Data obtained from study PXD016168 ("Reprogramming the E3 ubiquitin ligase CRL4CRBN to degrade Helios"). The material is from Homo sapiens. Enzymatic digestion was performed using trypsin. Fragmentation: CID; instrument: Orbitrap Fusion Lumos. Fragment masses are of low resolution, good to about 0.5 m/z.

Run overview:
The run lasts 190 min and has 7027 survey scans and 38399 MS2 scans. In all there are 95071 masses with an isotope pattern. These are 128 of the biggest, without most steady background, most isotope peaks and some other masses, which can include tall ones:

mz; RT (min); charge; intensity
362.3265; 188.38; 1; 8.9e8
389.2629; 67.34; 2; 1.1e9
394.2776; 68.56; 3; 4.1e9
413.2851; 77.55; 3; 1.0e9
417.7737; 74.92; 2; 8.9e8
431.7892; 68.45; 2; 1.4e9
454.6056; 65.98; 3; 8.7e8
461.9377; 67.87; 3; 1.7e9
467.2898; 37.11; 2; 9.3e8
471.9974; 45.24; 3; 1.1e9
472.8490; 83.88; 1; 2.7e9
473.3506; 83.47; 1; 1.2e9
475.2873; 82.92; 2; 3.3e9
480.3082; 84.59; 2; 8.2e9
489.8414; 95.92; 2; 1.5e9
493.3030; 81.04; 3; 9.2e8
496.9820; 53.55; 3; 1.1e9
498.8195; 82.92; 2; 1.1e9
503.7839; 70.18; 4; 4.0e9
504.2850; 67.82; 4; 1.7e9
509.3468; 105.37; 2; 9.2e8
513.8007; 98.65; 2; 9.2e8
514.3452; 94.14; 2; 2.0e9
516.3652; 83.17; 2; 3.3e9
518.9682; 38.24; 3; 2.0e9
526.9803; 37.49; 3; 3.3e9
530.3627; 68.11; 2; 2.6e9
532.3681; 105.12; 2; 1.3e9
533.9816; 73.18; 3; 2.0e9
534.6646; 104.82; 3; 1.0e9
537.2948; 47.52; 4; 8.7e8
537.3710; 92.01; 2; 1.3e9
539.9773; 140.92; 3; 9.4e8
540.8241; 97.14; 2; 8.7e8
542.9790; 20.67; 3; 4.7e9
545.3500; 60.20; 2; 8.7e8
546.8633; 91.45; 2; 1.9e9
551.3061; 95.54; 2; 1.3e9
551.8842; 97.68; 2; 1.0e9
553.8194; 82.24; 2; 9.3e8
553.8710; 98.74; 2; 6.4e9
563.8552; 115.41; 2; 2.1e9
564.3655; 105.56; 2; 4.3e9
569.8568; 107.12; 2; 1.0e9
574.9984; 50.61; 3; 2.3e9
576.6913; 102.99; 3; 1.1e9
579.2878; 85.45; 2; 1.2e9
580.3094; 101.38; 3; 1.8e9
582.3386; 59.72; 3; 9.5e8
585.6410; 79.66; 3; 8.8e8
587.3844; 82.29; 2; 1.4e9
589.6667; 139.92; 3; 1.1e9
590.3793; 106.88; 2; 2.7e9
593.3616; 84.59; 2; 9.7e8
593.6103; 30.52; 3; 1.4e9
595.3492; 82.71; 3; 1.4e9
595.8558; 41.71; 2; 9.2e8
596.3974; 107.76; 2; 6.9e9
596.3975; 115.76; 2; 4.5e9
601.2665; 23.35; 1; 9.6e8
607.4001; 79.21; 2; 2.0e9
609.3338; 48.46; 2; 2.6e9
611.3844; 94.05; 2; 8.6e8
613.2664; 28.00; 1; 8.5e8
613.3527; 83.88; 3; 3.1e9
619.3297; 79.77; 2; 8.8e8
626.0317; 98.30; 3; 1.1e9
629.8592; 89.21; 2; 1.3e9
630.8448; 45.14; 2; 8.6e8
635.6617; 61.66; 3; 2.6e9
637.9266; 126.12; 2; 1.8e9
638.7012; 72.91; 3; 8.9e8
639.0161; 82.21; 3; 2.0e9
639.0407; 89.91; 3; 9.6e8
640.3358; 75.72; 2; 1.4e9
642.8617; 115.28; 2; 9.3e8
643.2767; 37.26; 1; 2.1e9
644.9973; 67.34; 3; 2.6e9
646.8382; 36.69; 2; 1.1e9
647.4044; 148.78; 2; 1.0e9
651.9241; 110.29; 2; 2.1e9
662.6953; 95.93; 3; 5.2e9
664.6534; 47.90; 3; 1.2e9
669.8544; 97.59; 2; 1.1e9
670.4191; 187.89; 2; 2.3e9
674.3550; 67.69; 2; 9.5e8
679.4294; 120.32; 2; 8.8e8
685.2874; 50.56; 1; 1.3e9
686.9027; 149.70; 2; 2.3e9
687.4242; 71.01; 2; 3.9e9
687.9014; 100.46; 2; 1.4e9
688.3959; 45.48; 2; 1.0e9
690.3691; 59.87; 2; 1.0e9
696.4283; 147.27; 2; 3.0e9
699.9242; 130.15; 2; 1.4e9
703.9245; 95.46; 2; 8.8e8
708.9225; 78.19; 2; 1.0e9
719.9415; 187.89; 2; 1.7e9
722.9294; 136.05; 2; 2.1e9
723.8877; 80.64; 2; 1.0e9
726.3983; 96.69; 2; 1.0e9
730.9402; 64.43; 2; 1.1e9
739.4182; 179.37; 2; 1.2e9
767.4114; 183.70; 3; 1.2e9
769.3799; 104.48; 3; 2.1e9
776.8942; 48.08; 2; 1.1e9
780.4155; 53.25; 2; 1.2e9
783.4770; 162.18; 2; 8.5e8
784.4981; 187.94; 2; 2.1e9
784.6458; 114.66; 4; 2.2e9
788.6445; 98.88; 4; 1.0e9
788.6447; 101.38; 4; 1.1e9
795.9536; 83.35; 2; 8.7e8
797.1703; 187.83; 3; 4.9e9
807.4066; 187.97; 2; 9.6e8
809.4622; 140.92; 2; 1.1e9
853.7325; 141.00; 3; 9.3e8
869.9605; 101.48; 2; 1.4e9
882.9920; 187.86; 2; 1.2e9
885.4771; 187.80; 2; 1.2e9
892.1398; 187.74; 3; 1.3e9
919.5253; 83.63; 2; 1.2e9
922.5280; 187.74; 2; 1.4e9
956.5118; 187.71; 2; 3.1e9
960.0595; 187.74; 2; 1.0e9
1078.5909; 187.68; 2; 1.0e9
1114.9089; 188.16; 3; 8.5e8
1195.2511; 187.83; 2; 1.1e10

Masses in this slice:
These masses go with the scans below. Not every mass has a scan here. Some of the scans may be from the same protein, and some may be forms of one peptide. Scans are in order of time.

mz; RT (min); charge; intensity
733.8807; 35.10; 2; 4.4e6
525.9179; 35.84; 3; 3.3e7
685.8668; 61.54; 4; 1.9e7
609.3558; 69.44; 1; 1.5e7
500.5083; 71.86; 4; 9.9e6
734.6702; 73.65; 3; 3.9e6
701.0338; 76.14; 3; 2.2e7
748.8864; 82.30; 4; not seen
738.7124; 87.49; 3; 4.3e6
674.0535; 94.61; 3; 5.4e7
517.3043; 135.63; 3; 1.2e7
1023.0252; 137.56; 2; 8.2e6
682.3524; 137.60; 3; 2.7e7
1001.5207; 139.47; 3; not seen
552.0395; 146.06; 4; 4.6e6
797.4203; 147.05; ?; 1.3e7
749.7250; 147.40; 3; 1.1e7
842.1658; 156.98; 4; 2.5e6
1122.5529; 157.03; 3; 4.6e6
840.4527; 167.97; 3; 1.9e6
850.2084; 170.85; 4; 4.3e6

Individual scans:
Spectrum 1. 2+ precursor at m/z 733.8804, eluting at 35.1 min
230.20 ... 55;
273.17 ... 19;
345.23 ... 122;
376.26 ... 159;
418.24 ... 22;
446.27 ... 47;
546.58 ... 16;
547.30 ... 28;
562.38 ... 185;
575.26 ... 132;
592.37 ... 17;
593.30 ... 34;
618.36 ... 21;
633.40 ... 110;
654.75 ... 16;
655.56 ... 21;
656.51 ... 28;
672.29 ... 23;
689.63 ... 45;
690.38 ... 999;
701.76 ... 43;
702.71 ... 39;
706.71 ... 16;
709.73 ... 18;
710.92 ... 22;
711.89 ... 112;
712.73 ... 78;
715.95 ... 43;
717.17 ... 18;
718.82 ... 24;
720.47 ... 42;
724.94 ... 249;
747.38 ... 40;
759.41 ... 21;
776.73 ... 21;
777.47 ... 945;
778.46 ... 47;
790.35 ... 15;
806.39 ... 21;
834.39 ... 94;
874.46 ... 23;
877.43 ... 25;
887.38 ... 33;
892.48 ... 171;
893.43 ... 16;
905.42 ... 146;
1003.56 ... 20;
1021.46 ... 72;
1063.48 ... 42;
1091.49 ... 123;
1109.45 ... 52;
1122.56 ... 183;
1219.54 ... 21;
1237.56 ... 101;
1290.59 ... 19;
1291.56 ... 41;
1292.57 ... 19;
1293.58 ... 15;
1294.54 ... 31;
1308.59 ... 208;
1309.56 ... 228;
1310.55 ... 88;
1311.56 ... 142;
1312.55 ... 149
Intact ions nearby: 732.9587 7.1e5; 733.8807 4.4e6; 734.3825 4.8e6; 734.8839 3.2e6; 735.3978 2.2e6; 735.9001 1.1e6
Marked peaks: {"y1+ +K(tmt)": 376.26, "y2+ +W": 562.38, "y3+ +A": 633.40, "y4+ +S": 720.47, "y5+ +G": 777.47, "y6+ +D": 892.48, "y7+ +E": 1021.46, "y8+ +T": 1122.56, "b1+ +(tmt)-D": 345.23, "b2+ +T": 446.27, "b3+ +E": 575.26, "b4+ +D": 690.38, "b5+ +G": 747.38, "b6+ +S": 834.39, "b7+ +A": 905.42, "b8+ +W": 1091.49, "y5-H2O+": 759.41, "y6-H2O+": 874.46, "y7-H2O+": 1003.56, "b4-H2O+": 672.29, "b7-H2O+": 887.38, "a2+": 418.24, "a3+": 547.30, "a6+": 806.39, "a7+": 877.43, "a8+": 1063.48, "parent-H2O++": 724.94, "y5+ iso1": 778.46, "y6+ iso1": 893.43}
Peptide: (tmt)-DTEDGSAWK(tmt)
Conf.: very strong, 99%
Other possibilities: none in contention

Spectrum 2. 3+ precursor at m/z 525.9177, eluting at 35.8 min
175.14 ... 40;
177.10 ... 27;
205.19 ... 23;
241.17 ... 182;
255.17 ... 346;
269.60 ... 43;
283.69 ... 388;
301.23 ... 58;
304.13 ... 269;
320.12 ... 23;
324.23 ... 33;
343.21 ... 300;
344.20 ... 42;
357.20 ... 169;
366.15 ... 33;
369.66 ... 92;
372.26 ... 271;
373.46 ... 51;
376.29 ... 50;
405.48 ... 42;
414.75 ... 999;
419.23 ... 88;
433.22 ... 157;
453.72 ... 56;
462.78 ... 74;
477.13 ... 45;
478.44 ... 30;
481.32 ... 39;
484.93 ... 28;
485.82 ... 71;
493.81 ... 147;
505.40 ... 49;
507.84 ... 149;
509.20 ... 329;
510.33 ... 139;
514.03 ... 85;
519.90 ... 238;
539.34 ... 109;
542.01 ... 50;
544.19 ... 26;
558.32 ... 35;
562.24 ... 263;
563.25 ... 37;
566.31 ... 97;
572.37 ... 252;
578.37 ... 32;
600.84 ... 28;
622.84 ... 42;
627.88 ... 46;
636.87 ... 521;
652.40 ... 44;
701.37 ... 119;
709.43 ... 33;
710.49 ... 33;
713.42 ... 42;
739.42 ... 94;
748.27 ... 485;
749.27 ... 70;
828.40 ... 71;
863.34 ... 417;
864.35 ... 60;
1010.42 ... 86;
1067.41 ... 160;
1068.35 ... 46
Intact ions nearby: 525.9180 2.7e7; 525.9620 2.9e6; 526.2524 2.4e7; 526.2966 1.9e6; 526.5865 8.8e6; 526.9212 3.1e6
Marked peaks: {"y1+ +R": 175.14, "y2+ +E": 304.13, "y3+ +E": 433.22, "y4+ +E": 562.24, "y5+ +W": 748.27, "y6+ +D": 863.34, "y7+ +F": 1010.42, "y8+ +G": 1067.41, "b1+ +(tmt)-A": 301.23, "b2+ +A": 372.26, "b3+ +H": 509.20, "b3++": 255.17, "b4+ +G": 566.31, "b4++": 283.69, "b5+ +F": 713.42, "b5++": 357.20, "b6+ +D": 828.40, "b6++": 414.75, "b7++ +W": 507.84, "b8++ +E": 572.37, "b9++ +E": 636.87, "b10++ +E": 701.37, "y4-H2O+": 544.19, "a3+": 481.32, "parent-H2O+++": 519.90, "b3+ iso1": 510.33, "y5+ iso1": 749.27, "y6+ iso1": 864.35, "y8+ iso1": 1068.35}
Peptide: (tmt)-AAHGFDWEEER
Conf.: very strong, 99%
Other possibilities: none in contention

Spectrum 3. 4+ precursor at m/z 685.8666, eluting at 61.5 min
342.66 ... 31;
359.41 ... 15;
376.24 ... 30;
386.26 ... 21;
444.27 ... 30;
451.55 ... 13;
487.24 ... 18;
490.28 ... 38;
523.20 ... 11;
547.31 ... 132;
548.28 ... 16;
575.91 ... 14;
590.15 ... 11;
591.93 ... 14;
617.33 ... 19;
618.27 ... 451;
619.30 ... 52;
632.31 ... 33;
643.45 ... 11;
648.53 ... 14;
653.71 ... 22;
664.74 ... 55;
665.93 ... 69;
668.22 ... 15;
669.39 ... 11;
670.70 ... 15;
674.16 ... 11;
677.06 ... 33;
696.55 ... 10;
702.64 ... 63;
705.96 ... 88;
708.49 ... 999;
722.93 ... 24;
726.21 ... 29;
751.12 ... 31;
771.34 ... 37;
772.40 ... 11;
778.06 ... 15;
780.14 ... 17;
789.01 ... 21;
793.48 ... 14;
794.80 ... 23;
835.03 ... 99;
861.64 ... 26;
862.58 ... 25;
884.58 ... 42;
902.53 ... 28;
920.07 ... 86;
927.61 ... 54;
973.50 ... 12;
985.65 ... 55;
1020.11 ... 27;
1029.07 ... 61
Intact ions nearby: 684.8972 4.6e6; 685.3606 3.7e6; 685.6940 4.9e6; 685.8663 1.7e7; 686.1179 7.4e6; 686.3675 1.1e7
Marked peaks: {"y1+ +K(tmt)": 376.24, "y2+ +N": 490.28, "y3+ +G": 547.31, "y4++ +H": 342.66, "y5++ +S": 386.26, "y6+ +M": 902.53, "y11++": 665.93, "y16++": 927.61, "y18+++ +LR": 708.49, "b4+": 618.27, "b11++": 705.96, "b14++ +GSN": 835.03, "b16++ +VA": 920.07, "b17++ +M": 985.65, "b18++ +S": 1029.07, "y3+ iso1": 548.28, "b4+ iso1": 619.30}
Peptide: (tmt)-EGSDLRPVVIDGSNVAMSHGNK(tmt)
Conf.: very strong, 99%
Other possibilities: none in contention

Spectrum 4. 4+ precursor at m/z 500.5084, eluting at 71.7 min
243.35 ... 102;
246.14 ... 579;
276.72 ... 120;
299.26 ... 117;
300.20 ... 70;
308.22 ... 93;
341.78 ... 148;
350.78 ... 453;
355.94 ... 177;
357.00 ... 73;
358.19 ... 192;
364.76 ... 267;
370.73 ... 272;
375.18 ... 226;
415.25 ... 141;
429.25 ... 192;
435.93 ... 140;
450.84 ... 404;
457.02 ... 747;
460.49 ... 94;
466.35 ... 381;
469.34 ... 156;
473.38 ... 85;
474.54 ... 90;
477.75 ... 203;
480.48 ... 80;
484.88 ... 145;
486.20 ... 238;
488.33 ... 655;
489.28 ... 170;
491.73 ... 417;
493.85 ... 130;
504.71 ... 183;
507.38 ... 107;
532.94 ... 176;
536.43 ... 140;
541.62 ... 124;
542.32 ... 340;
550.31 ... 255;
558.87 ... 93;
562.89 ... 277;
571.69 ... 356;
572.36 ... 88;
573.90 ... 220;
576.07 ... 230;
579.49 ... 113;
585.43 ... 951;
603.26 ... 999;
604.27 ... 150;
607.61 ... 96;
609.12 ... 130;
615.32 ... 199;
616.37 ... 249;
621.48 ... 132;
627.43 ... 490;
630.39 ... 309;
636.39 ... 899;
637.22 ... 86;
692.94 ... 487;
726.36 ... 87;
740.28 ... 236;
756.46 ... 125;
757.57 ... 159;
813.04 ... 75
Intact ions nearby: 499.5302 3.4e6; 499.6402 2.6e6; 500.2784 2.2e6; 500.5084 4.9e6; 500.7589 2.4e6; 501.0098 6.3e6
Marked peaks: no assignments
Peptide: unknown

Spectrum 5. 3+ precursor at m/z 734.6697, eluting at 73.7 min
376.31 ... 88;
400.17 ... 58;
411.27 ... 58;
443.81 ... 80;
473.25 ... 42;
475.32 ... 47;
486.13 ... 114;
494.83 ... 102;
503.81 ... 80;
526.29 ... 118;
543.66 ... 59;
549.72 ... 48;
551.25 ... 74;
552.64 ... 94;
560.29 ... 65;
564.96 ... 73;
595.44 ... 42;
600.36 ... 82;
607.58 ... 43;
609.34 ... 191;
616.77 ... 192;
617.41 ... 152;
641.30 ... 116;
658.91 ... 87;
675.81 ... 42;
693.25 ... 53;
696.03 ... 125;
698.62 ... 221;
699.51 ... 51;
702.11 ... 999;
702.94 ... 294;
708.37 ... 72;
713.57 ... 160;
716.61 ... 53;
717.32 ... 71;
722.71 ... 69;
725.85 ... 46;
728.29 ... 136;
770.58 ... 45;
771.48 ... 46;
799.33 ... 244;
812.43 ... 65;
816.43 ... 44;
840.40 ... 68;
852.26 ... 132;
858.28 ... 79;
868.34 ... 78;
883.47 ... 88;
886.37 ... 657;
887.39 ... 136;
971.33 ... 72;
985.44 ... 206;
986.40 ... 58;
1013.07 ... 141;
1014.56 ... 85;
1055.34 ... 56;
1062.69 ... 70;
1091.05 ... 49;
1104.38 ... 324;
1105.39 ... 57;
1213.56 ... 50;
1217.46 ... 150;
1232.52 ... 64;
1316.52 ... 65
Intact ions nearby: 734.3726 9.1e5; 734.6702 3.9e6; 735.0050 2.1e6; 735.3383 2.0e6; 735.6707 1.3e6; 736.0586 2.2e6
Marked peaks: {"y3+ +VHR": 411.27, "y4+ +D": 526.29, "y5+ +D": 641.30, "y6+ +S": 728.29, "y7+ +A": 799.33, "y7++": 400.17, "y8+ +S": 886.37, "y8++": 443.81, "y9+ +V": 985.44, "y10++ +L": 549.72, "y11+ +D": 1213.56, "y15++": 816.43, "b8+": 1104.38, "b9+ +L": 1217.46, "b9++": 609.34, "b10+ +V": 1316.52, "b10++": 658.91, "b17++": 1014.56, "y8-H2O+": 868.34, "b3-H3PO4+": 473.25, "b6-H2O+": 858.28, "b7-H2O+": 971.33, "b8-H3PO4++": 503.81, "b9-H3PO4++": 560.29, "b11-H2O++": 693.25, "b9-H2O++ or y16+++": 600.36, "parent-H3PO4+++": 702.11, "y8+ iso1": 887.39, "y9+ iso1": 986.40, "b8+ iso1": 1105.39}
Peptide: (tmt)-SSS(ph)MSSIDLVSASDDVHR
Conf.: weak, 40%
Other possibilities: (tmt)-SS(ph)SMSSIDLVSASDDVHR (very weak, 30%); (tmt)-S(ph)SSMSSIDLVSASDDVHR (very weak, 20%); (tmt)-SSSMS(ph)SIDLVSASDDVHR (very weak, 5%)

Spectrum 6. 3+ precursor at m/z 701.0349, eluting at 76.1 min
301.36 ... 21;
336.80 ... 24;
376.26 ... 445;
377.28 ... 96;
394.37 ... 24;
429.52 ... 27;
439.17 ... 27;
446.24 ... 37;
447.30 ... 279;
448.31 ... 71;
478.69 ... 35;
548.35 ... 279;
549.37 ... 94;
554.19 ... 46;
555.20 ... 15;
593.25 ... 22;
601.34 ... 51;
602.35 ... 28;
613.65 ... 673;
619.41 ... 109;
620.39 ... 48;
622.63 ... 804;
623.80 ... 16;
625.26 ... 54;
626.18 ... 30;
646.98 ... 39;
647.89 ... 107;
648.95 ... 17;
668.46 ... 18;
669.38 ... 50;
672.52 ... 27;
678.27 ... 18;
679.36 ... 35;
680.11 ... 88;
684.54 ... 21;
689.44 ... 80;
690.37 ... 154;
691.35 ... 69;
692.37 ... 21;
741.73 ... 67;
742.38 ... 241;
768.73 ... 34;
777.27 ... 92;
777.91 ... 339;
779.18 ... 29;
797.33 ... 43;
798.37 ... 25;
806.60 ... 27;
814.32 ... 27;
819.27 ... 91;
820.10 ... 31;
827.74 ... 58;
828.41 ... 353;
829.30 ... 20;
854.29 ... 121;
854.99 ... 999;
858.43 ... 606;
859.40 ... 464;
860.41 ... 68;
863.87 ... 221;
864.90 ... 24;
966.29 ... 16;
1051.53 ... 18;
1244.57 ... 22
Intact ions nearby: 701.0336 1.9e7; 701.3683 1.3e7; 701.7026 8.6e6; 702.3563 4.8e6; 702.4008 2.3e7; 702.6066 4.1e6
Marked peaks: {"y1+ +K(tmt)": 376.26, "y2+ +A": 447.30, "y3+ +T": 548.35, "y4+ +A": 619.41, "y10++": 622.63, "b2+ +(tmt)-SE": 446.24, "b6+": 858.43, "b13++": 777.27, "b15++ +TA": 863.87, "y4-H2O+": 601.34, "b15-H2O++": 854.29, "b4+ or y5+": 690.37, "y1+ iso1": 377.28, "y2+ iso1": 448.31, "y3+ iso1": 549.37, "y4+ iso1": 620.39}
Peptide: (tmt)-SEPFPAPPEDDAATAK(tmt)
Conf.: strong, 90%
Other possibilities: none in contention

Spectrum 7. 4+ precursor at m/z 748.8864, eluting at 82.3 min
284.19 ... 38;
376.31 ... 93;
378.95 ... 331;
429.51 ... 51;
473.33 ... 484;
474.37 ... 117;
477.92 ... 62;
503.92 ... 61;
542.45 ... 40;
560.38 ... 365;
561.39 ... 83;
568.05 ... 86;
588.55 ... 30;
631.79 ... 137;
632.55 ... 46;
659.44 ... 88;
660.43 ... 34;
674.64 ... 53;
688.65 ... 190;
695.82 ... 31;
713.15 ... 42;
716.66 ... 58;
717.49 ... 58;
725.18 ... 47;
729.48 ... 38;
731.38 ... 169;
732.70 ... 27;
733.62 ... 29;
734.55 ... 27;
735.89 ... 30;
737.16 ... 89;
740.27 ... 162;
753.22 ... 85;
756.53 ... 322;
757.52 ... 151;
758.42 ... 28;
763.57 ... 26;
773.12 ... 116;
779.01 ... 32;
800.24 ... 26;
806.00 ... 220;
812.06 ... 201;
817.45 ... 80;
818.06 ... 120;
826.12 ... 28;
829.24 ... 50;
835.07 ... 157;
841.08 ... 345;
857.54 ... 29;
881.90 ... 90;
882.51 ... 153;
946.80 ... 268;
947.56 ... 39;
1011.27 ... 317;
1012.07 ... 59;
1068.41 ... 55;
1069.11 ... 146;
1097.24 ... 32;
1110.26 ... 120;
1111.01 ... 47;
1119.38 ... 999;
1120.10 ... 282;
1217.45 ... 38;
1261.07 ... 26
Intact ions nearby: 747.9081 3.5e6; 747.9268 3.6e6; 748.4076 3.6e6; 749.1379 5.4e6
Marked peaks: {"y1+ +K(tmt)": 376.31, "y2+ +P": 473.33, "y3+ +S": 560.38, "y4+ +V": 659.44, "y5+ +P": 756.53, "y5++": 378.95, "y6+ +T": 857.54, "y6++": 429.51, "b7++": 503.92, "b8++ +Q": 568.05, "b9++ +Q": 631.79, "b10++ +L": 688.65, "b11++ +E": 753.22, "b12++ +E": 817.45, "b13++ +E": 881.90, "b14++ +E": 946.80, "b15++ +E": 1011.27, "b17++ +DT": 1119.38, "b17-H2O++": 1110.26, "y2+ iso1": 474.37, "y3+ iso1": 561.39, "y4+ iso1": 660.43, "y5+ iso1": 757.52}
Peptide: (tmt)-QLAHQAQQQLEEEEEDTPVSPK(tmt)
Conf.: very strong, 99%
Other possibilities: none in contention

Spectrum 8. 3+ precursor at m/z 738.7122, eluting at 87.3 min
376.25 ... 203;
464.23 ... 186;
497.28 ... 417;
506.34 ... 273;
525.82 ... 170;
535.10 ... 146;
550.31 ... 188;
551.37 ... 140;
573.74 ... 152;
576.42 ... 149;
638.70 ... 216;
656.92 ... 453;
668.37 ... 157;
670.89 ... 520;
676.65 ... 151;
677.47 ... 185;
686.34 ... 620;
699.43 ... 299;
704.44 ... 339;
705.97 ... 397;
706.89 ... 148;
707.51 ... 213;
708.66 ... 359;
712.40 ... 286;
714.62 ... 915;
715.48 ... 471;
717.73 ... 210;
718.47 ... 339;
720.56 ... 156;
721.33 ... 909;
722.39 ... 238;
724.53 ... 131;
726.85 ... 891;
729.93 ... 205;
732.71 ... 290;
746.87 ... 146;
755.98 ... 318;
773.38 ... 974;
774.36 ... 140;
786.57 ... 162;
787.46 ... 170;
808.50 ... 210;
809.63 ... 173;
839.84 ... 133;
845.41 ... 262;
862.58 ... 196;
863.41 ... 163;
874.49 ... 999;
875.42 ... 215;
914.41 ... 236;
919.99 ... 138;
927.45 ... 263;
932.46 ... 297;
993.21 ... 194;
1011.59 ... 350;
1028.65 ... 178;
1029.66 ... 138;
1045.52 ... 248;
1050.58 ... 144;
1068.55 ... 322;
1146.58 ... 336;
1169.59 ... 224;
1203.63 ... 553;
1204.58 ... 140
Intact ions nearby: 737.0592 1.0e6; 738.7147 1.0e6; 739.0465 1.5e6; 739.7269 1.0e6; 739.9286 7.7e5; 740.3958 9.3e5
Marked peaks: {"y6+": 686.34, "y7+ +S": 773.38, "y8+ +T": 874.49, "y9+ +H": 1011.59, "y9++": 506.34, "y10+ +G": 1068.55, "y10++": 535.10, "y11+ +T": 1169.59, "b5+": 845.41, "b6+ +S": 932.46, "b7+ +L": 1045.52, "b8+ +T": 1146.58, "b9+ +G": 1203.63, "b10++ +H": 670.89, "b11++ +T": 721.33, "b15++": 927.45, "y6-H2O+": 668.37, "y10-H2O+": 1050.58, "b6-H2O+": 914.41, "b11-H2O++": 712.40, "b12-H2O++": 755.98, "parent-H2O+++": 732.71, "y7+ iso1": 774.36, "y8+ iso1": 875.42, "b9+ iso1": 1204.58}
Peptide: (tmt)-PNC(cam)IMSLTGHTSPVESVR
Conf.: very strong, 99%
Other possibilities: none in contention

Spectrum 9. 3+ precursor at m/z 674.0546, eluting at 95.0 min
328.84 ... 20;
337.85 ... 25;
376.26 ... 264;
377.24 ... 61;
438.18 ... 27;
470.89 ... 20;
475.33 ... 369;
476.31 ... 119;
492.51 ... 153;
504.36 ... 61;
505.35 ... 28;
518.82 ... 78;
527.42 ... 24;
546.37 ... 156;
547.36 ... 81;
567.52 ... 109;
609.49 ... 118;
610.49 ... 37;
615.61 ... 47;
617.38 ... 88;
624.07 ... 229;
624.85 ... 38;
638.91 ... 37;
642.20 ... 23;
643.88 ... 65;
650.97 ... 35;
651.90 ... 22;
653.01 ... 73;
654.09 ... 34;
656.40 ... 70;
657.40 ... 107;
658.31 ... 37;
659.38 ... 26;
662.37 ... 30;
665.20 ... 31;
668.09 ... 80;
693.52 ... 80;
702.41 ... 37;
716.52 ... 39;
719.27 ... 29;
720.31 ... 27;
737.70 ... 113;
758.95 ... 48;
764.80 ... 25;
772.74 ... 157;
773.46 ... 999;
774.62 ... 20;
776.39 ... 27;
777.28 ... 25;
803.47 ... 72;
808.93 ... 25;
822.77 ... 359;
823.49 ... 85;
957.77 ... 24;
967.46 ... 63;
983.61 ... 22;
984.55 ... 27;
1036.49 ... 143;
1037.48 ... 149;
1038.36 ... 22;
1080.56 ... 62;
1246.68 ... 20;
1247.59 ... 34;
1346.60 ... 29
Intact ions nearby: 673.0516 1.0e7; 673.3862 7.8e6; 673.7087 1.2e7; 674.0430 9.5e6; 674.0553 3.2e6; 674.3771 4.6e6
Marked peaks: {"y1+ +K(tmt)": 376.26, "y2+ +Q": 504.36, "y3+ +L": 617.38, "y4+ +V": 716.52, "y5+ +S": 803.47, "y7++ +IH": 527.42, "b7+": 967.46, "b8+ +I": 1080.56, "b9++ +H": 609.49, "b10++ +S": 653.01, "b11++ +V": 702.41, "b12++ +L": 758.95, "b13++ +Q": 822.77, "b7-H2O++": 475.33, "parent-H2O+++": 668.09, "y1+ iso1": 377.24, "y2+ iso1": 505.35}
Peptide: (tmt)-LGYSSTEIHSVLQK(tmt)
Conf.: very strong, 99%
Other possibilities: none in contention

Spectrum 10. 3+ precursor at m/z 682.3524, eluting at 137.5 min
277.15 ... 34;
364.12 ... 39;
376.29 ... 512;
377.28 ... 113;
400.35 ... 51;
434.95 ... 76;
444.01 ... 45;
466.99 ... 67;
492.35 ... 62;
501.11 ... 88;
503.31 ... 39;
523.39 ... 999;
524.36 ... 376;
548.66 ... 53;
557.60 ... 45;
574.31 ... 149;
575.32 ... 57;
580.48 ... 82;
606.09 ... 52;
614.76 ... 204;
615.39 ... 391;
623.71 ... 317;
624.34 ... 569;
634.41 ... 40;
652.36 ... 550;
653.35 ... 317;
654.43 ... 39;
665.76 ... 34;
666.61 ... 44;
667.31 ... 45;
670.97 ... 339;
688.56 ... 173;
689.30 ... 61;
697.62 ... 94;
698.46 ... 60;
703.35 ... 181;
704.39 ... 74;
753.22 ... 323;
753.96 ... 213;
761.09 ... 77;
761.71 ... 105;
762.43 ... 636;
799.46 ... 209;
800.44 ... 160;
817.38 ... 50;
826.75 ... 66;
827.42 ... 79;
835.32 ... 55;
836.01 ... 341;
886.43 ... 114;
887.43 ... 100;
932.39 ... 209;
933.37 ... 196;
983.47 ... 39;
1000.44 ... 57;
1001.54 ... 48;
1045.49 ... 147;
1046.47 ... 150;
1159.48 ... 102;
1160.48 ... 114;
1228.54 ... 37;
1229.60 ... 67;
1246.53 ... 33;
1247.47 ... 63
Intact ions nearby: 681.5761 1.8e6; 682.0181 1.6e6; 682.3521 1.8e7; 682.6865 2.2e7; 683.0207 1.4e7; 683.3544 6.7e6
Marked peaks: {"y1+ +K(tmt)": 376.29, "y3+ +EF": 652.36, "y4+ +F": 799.46, "y4++": 400.35, "y5+ +S": 886.43, "y6+ +N": 1000.44, "b2+ +(tmt)-C(cam)L": 503.31, "b3+ +A": 574.31, "b4+ +E": 703.35, "b6+ +GG": 817.38, "b7+ +D": 932.39, "b8+ +L": 1045.49, "b9+ +N": 1159.48, "b9++": 580.48, "b10+ +S": 1246.53, "b10++": 623.71, "b11++ +F": 697.62, "b12++ +E": 761.71, "b13++ +F": 835.32, "y6-NH3+": 983.47, "b10-NH3+": 1229.60, "b11-H2O++": 688.56, "y2+ or b8++": 523.39, "y8++ or b10-H2O++": 614.76, "y1+ iso1": 377.28, "b3+ iso1": 575.32, "b4+ iso1": 704.39}
Peptide: (tmt)-C(cam)LAEGGDLNSFEFK(tmt)
Conf.: very strong, 99%
Other possibilities: none in contention

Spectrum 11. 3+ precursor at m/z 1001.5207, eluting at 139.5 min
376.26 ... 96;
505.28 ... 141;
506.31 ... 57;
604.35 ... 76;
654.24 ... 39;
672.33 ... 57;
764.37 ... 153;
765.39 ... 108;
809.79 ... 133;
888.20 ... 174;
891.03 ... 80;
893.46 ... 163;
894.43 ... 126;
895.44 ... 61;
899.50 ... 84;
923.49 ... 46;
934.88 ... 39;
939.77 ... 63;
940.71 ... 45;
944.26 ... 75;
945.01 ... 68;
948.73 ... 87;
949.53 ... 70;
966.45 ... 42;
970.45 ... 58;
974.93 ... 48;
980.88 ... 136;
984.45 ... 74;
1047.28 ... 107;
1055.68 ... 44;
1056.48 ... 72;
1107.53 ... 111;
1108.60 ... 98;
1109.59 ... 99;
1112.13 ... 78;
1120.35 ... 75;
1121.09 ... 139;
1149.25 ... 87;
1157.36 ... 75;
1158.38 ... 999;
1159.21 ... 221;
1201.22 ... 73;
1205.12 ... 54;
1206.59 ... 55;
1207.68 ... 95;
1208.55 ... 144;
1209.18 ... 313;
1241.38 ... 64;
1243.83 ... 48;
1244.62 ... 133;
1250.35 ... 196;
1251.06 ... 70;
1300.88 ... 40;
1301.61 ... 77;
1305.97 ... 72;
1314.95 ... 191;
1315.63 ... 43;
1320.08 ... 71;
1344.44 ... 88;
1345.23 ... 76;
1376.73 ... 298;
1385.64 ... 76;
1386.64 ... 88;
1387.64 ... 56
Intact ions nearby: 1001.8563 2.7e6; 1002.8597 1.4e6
Marked peaks: {"y1+ +K(tmt)": 376.26, "y2+ +E": 505.28, "y3+ +V": 604.35, "y4+ +C(cam)": 764.37, "y5+ +E": 893.46, "y7+ +TL": 1107.53, "y8+ +V": 1206.59, "y10+ +AV": 1376.73, "y13++ +PSG": 809.79, "y18++": 1109.59, "y20++ +TP": 1208.55, "y21++ +A": 1243.83, "y22++ +N": 1300.88, "y23++ +S": 1344.44, "b13+": 1385.64, "b19++": 948.73, "b21++ +TL": 1055.68, "b7-NH3+": 672.33, "y2+ iso1": 506.31, "y7+ iso1": 1108.60}
Peptide: DSLSNATPC(cam)AVLRPSGAVVTLEC(cam)VEK(tmt)
Conf.: very strong, 99%
Other possibilities: none in contention

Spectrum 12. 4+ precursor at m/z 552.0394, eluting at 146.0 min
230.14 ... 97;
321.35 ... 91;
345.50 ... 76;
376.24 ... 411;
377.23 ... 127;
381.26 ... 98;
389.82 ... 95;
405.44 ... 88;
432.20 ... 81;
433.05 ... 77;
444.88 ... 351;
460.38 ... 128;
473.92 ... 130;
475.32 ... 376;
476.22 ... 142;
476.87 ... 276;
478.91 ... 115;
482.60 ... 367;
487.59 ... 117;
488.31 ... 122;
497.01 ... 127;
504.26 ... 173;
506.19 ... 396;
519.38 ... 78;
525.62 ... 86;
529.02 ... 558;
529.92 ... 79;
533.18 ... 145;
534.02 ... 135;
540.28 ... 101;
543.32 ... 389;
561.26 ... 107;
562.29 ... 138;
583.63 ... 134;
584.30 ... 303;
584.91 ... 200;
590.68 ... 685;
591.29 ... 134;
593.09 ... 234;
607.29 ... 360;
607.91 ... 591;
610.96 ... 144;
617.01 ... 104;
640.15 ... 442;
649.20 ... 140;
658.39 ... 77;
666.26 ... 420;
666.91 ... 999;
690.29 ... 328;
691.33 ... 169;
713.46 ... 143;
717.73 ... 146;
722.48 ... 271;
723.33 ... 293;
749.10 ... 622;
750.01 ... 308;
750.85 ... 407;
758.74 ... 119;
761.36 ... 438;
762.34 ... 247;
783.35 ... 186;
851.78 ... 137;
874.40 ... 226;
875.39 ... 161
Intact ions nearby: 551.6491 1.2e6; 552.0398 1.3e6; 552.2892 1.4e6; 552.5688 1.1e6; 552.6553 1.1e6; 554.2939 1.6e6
Marked peaks: {"y1+ +K(tmt)": 376.24, "y2+ +Q": 504.26, "y3++ +H": 321.35, "y5++ +FM": 460.38, "y6++ +H": 529.02, "y7++ +Q": 593.09, "y8++ +F": 666.26, "y8+++": 444.88, "y9++ +L": 723.33, "y9+++": 482.60, "y10++ +A": 758.74, "y10+++": 506.19, "b2+ +(tmt)-AM": 432.20, "b3+ +E": 561.26, "b4+ +E": 690.29, "b4++": 345.50, "b5+ +A": 761.36, "b6+ +L": 874.40, "a3+": 533.18, "y1+ iso1": 377.23, "b4+ iso1": 691.33, "b5+ iso1": 762.34, "b6+ iso1": 875.39}
Peptide: (tmt)-AMEEALFQHFMHQK(tmt)
Conf.: very strong, 99%
Other possibilities: none in contention

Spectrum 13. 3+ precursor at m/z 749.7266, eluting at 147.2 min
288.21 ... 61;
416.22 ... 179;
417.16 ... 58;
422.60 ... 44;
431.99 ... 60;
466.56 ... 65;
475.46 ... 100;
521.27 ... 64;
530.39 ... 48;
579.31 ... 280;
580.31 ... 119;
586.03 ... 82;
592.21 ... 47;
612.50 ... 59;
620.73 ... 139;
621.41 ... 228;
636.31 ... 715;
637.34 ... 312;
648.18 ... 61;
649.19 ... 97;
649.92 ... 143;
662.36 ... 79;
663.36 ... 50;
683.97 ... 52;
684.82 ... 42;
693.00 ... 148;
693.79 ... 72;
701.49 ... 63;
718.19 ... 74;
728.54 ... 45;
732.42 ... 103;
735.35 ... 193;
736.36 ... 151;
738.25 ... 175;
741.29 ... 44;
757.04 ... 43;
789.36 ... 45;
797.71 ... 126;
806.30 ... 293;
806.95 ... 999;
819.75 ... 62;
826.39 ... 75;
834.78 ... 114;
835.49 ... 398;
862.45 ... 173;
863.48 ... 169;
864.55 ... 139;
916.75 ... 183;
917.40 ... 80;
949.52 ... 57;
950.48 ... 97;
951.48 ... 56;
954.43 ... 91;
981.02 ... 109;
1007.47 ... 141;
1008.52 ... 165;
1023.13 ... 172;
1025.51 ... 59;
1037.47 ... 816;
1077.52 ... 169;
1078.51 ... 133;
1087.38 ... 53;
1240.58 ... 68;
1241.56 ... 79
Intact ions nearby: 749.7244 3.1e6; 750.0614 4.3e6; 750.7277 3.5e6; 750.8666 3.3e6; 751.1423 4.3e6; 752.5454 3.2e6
Marked peaks: {"y2+ +IR": 288.21, "y3+ +Q": 416.22, "y4+ +Y": 579.31, "y5+ +G": 636.31, "y6+ +V": 735.35, "y7+ +Q": 863.48, "y8+ +S": 950.48, "y9+ +G": 1007.47, "y10++ +Y": 586.03, "y11++ +Q": 649.92, "b4+": 662.36, "b6+ +SL": 862.45, "b7+ +S": 949.52, "b8+ +Q": 1077.52, "b9+ +Y": 1240.58, "b9++": 620.73, "b11++ +GS": 693.00, "b12++ +Q": 757.04, "b13++ +V": 806.30, "b14++ +G": 834.78, "b15++ +Y": 916.75, "b17++ +QI": 1037.47, "b11-H2O++": 683.97, "y3+ iso1": 417.16, "y4+ iso1": 580.31, "y5+ iso1": 637.34, "y8+ iso1": 951.48, "b8+ iso1": 1078.51}
Peptide: (tmt)-VGFESLSQYGSQVGYQIR
Conf.: very strong, 99%
Other possibilities: none in contention

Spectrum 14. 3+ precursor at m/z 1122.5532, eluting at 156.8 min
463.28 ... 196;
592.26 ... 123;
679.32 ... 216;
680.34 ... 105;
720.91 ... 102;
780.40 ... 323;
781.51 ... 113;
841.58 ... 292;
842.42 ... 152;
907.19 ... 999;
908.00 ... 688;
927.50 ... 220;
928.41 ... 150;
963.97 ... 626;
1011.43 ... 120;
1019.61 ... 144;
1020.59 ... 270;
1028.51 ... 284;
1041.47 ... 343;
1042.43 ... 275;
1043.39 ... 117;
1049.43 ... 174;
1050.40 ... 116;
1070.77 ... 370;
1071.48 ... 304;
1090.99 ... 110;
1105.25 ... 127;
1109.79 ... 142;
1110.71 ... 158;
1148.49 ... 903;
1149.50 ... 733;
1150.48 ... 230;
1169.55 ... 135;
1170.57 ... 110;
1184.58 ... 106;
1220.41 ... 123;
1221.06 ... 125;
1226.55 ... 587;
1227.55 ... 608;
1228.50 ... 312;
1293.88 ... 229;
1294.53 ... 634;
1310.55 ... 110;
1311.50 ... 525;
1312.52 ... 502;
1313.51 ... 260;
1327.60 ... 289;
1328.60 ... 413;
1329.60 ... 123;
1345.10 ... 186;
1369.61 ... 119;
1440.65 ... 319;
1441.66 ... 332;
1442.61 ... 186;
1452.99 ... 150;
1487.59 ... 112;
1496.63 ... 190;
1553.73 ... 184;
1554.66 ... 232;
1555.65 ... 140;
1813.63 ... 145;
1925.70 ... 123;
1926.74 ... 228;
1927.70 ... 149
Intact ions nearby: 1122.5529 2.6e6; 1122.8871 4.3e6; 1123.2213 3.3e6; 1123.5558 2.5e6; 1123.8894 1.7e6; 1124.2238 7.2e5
Marked peaks: {"y2+ +SK(tmt)": 463.28, "y3+ +E": 592.26, "y4+ +S": 679.32, "y5+ +T": 780.40, "y6+ +F": 927.50, "y7+ +N": 1041.47, "y8+ +Q": 1169.55, "y9+ +G": 1226.55, "y10+ +T": 1327.60, "y11+ +L": 1440.65, "y11++": 720.91, "y12+ +I": 1553.73, "y17++": 1028.51, "y18++ +Y": 1109.79, "b7+": 1049.43, "b8+ +V": 1148.49, "b9+ +Y": 1311.50, "b13++": 841.58, "b15+ +MI": 1925.70, "b17++ +LT": 1070.77, "b20++ +GQN": 1220.41, "b21++ +F": 1293.88, "y10-NH3+": 1310.55, "b9-NH3+": 1294.53, "y14++ or b14++": 907.19, "y4+ iso1": 680.34, "y5+ iso1": 781.51, "y6+ iso1": 928.41, "y7+ iso1": 1042.43, "b7+ iso1": 1050.40, "b8+ iso1": 1149.50, "y8+ iso1": 1170.57, "b9+ iso1": 1312.52, "y11+ iso1": 1441.66}
Peptide: (tmt)-QDTDSC(cam)LVYGGQQMILTGQNFTSESK(tmt)
Conf.: very strong, 99%
Other possibilities: none in contention

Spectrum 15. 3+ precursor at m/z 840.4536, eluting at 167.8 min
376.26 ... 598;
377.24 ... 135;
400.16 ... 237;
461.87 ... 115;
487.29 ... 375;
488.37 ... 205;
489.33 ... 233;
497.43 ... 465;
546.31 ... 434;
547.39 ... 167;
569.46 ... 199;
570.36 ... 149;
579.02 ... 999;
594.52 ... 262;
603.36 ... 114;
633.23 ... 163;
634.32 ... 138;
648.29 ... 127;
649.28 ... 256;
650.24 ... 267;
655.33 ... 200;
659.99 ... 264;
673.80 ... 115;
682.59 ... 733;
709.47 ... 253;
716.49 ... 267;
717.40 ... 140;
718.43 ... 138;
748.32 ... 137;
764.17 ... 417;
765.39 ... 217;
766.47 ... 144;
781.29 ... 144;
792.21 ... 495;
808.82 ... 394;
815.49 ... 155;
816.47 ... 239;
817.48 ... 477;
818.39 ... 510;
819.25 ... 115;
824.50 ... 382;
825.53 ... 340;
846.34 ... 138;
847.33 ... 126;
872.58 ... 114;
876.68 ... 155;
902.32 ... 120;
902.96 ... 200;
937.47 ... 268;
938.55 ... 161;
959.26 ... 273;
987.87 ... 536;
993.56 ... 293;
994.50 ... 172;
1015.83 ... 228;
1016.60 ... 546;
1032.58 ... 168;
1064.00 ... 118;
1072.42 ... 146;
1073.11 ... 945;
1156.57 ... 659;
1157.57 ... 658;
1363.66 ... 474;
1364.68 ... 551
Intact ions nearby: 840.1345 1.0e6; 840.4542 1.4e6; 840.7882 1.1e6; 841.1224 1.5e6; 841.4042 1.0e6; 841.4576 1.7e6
Marked peaks: {"y1+ +K(tmt)": 376.26, "y2+ +L": 489.33, "y3+ +G": 546.31, "y4+ +Y": 709.47, "y5+ +D": 824.50, "y6+ +L": 937.47, "y10+": 1363.66, "y10++": 682.59, "y11++ +Y": 764.17, "y14++ +GPA": 876.68, "b2+ +(tmt)-VA": 400.16, "b3+ +S": 487.29, "b9+": 993.56, "b10+ +Y": 1156.57, "b10++": 579.02, "b14++": 792.21, "b17++ +LDY": 987.87, "b19++ +GL": 1072.42, "y1+ iso1": 377.24, "y3+ iso1": 547.39, "y6+ iso1": 938.55, "b9+ iso1": 994.50}
Peptide: (tmt)-VASPPSGPAYPDDVLDYGLK(tmt)
Conf.: very strong, 99%
Other possibilities: none in contention

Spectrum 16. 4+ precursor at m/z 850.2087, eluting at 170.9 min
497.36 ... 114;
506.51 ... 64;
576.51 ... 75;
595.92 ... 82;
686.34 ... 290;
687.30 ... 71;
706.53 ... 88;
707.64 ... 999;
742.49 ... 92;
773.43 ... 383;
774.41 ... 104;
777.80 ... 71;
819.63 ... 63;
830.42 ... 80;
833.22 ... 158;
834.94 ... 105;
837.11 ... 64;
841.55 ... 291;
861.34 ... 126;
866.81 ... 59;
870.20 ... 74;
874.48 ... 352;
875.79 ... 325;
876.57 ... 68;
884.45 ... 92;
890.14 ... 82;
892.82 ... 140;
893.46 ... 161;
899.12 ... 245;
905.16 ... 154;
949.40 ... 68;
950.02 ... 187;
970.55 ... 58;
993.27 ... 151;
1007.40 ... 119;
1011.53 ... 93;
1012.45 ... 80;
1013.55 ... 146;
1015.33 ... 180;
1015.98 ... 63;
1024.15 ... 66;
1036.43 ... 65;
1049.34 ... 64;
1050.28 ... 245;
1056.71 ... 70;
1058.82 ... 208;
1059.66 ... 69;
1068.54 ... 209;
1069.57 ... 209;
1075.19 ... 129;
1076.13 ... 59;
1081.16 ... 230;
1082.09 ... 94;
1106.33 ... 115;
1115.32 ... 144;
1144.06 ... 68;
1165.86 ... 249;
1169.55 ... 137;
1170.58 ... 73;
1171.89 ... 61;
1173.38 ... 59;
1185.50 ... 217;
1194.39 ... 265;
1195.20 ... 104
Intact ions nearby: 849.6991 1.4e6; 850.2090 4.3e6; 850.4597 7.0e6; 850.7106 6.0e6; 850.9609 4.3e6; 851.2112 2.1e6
Against scan 8, this peptide measures about 1183.69 Da heavier. Recurring here: scan 8's y6+, y7+, y8+, y9+, y10+ and y11+.
Marked peaks: {"y6+": 686.34, "y7+ +S": 773.43, "y8+ +T": 874.48, "y9+ +H": 1011.53, "y10+ +G": 1068.54, "y11+ +T": 1169.55, "y18++": 993.27, "b4+": 742.49, "b7+ +SIN": 1056.71, "b8++ +K(tmt)": 707.64, "b13++": 1015.33, "b14++ +S": 1058.82, "b15++ +L": 1115.32, "b16++ +T": 1165.86, "b17++ +G": 1194.39, "b19+++ +HT": 875.79, "b20+++ +S": 905.16, "b23+++ +PVE": 1013.55, "b15-H2O++": 1106.33, "y6+ iso1": 687.30, "y7+ iso1": 774.41, "y11+ iso1": 1170.58}
Peptide: (tmt)-VNLWSINK(tmt)PNC(cam)IMSLTGHTSPVESVR
Conf.: very strong, 99%
Other possibilities: none in contention

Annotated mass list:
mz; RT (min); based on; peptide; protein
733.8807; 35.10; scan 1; (tmt)-DTEDGSAWK(tmt); NHERF2
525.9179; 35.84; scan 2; (tmt)-AAHGFDWEEER; NCAPD2
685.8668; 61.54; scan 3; (tmt)-EGSDLRPVVIDGSNVAMSHGNK(tmt); ZC3H12A
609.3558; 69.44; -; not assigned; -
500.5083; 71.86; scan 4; not assigned; -
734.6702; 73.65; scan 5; (tmt)-SSS(ph)MSSIDLVSASDDVHR (site uncertain); CERT1
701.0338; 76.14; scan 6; (tmt)-SEPFPAPPEDDAATAK(tmt); KATNB1
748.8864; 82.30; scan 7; (tmt)-QLAHQAQQQLEEEEEDTPVSPK(tmt); DHX34
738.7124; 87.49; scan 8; (tmt)-PNC(cam)IMSLTGHTSPVESVR; KATNB1
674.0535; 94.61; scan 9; (tmt)-LGYSSTEIHSVLQK(tmt); ZC3H12A
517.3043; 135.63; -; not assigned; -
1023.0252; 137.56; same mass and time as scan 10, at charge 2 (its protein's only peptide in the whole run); (tmt)-C(cam)LAEGGDLNSFEFK(tmt); LIN9 (rests on one peptide)
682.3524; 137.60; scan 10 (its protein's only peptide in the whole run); (tmt)-C(cam)LAEGGDLNSFEFK(tmt); LIN9 (rests on one peptide)
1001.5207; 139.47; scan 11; DSLSNATPC(cam)AVLRPSGAVVTLEC(cam)VEK(tmt); NOSIP
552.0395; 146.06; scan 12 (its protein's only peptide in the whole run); (tmt)-AMEEALFQHFMHQK(tmt); SP110 (rests on one peptide)
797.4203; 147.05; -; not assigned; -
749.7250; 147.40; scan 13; (tmt)-VGFESLSQYGSQVGYQIR; DHX34
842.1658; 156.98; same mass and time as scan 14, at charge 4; (tmt)-QDTDSC(cam)LVYGGQQMILTGQNFTSESK(tmt); NFATC2
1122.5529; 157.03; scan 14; (tmt)-QDTDSC(cam)LVYGGQQMILTGQNFTSESK(tmt); NFATC2
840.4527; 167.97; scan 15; (tmt)-VASPPSGPAYPDDVLDYGLK(tmt); NFATC2
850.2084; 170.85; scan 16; (tmt)-VNLWSINK(tmt)PNC(cam)IMSLTGHTSPVESVR; KATNB1

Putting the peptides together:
- Scans 3 and 9: 2 peptides of Endoribonuclease ZC3H12A (ZC3H12A, Q5D1E8). These scans cover residues 58-71 and 131-152 of its 599 residues.
- Scans 6, 8 and 16: 3 peptides of Katanin p80 WD40 repeat-containing subunit B1 (KATNB1, Q9BVA0). These scans cover residues 45-70 and 400-415 of its 655 residues.
- Scans 7 and 13: 2 peptides of Probable ATP-dependent RNA helicase DHX34 (DHX34, Q14147). These scans cover residues 224-241 and 957-978 of its 1143 residues.
- Scans 14 and 15: 2 peptides of Nuclear factor of activated T-cells, cytoplasmic 2 (NFATC2, Q13469). These scans cover residues 51-70 and 583-608 of its 925 residues.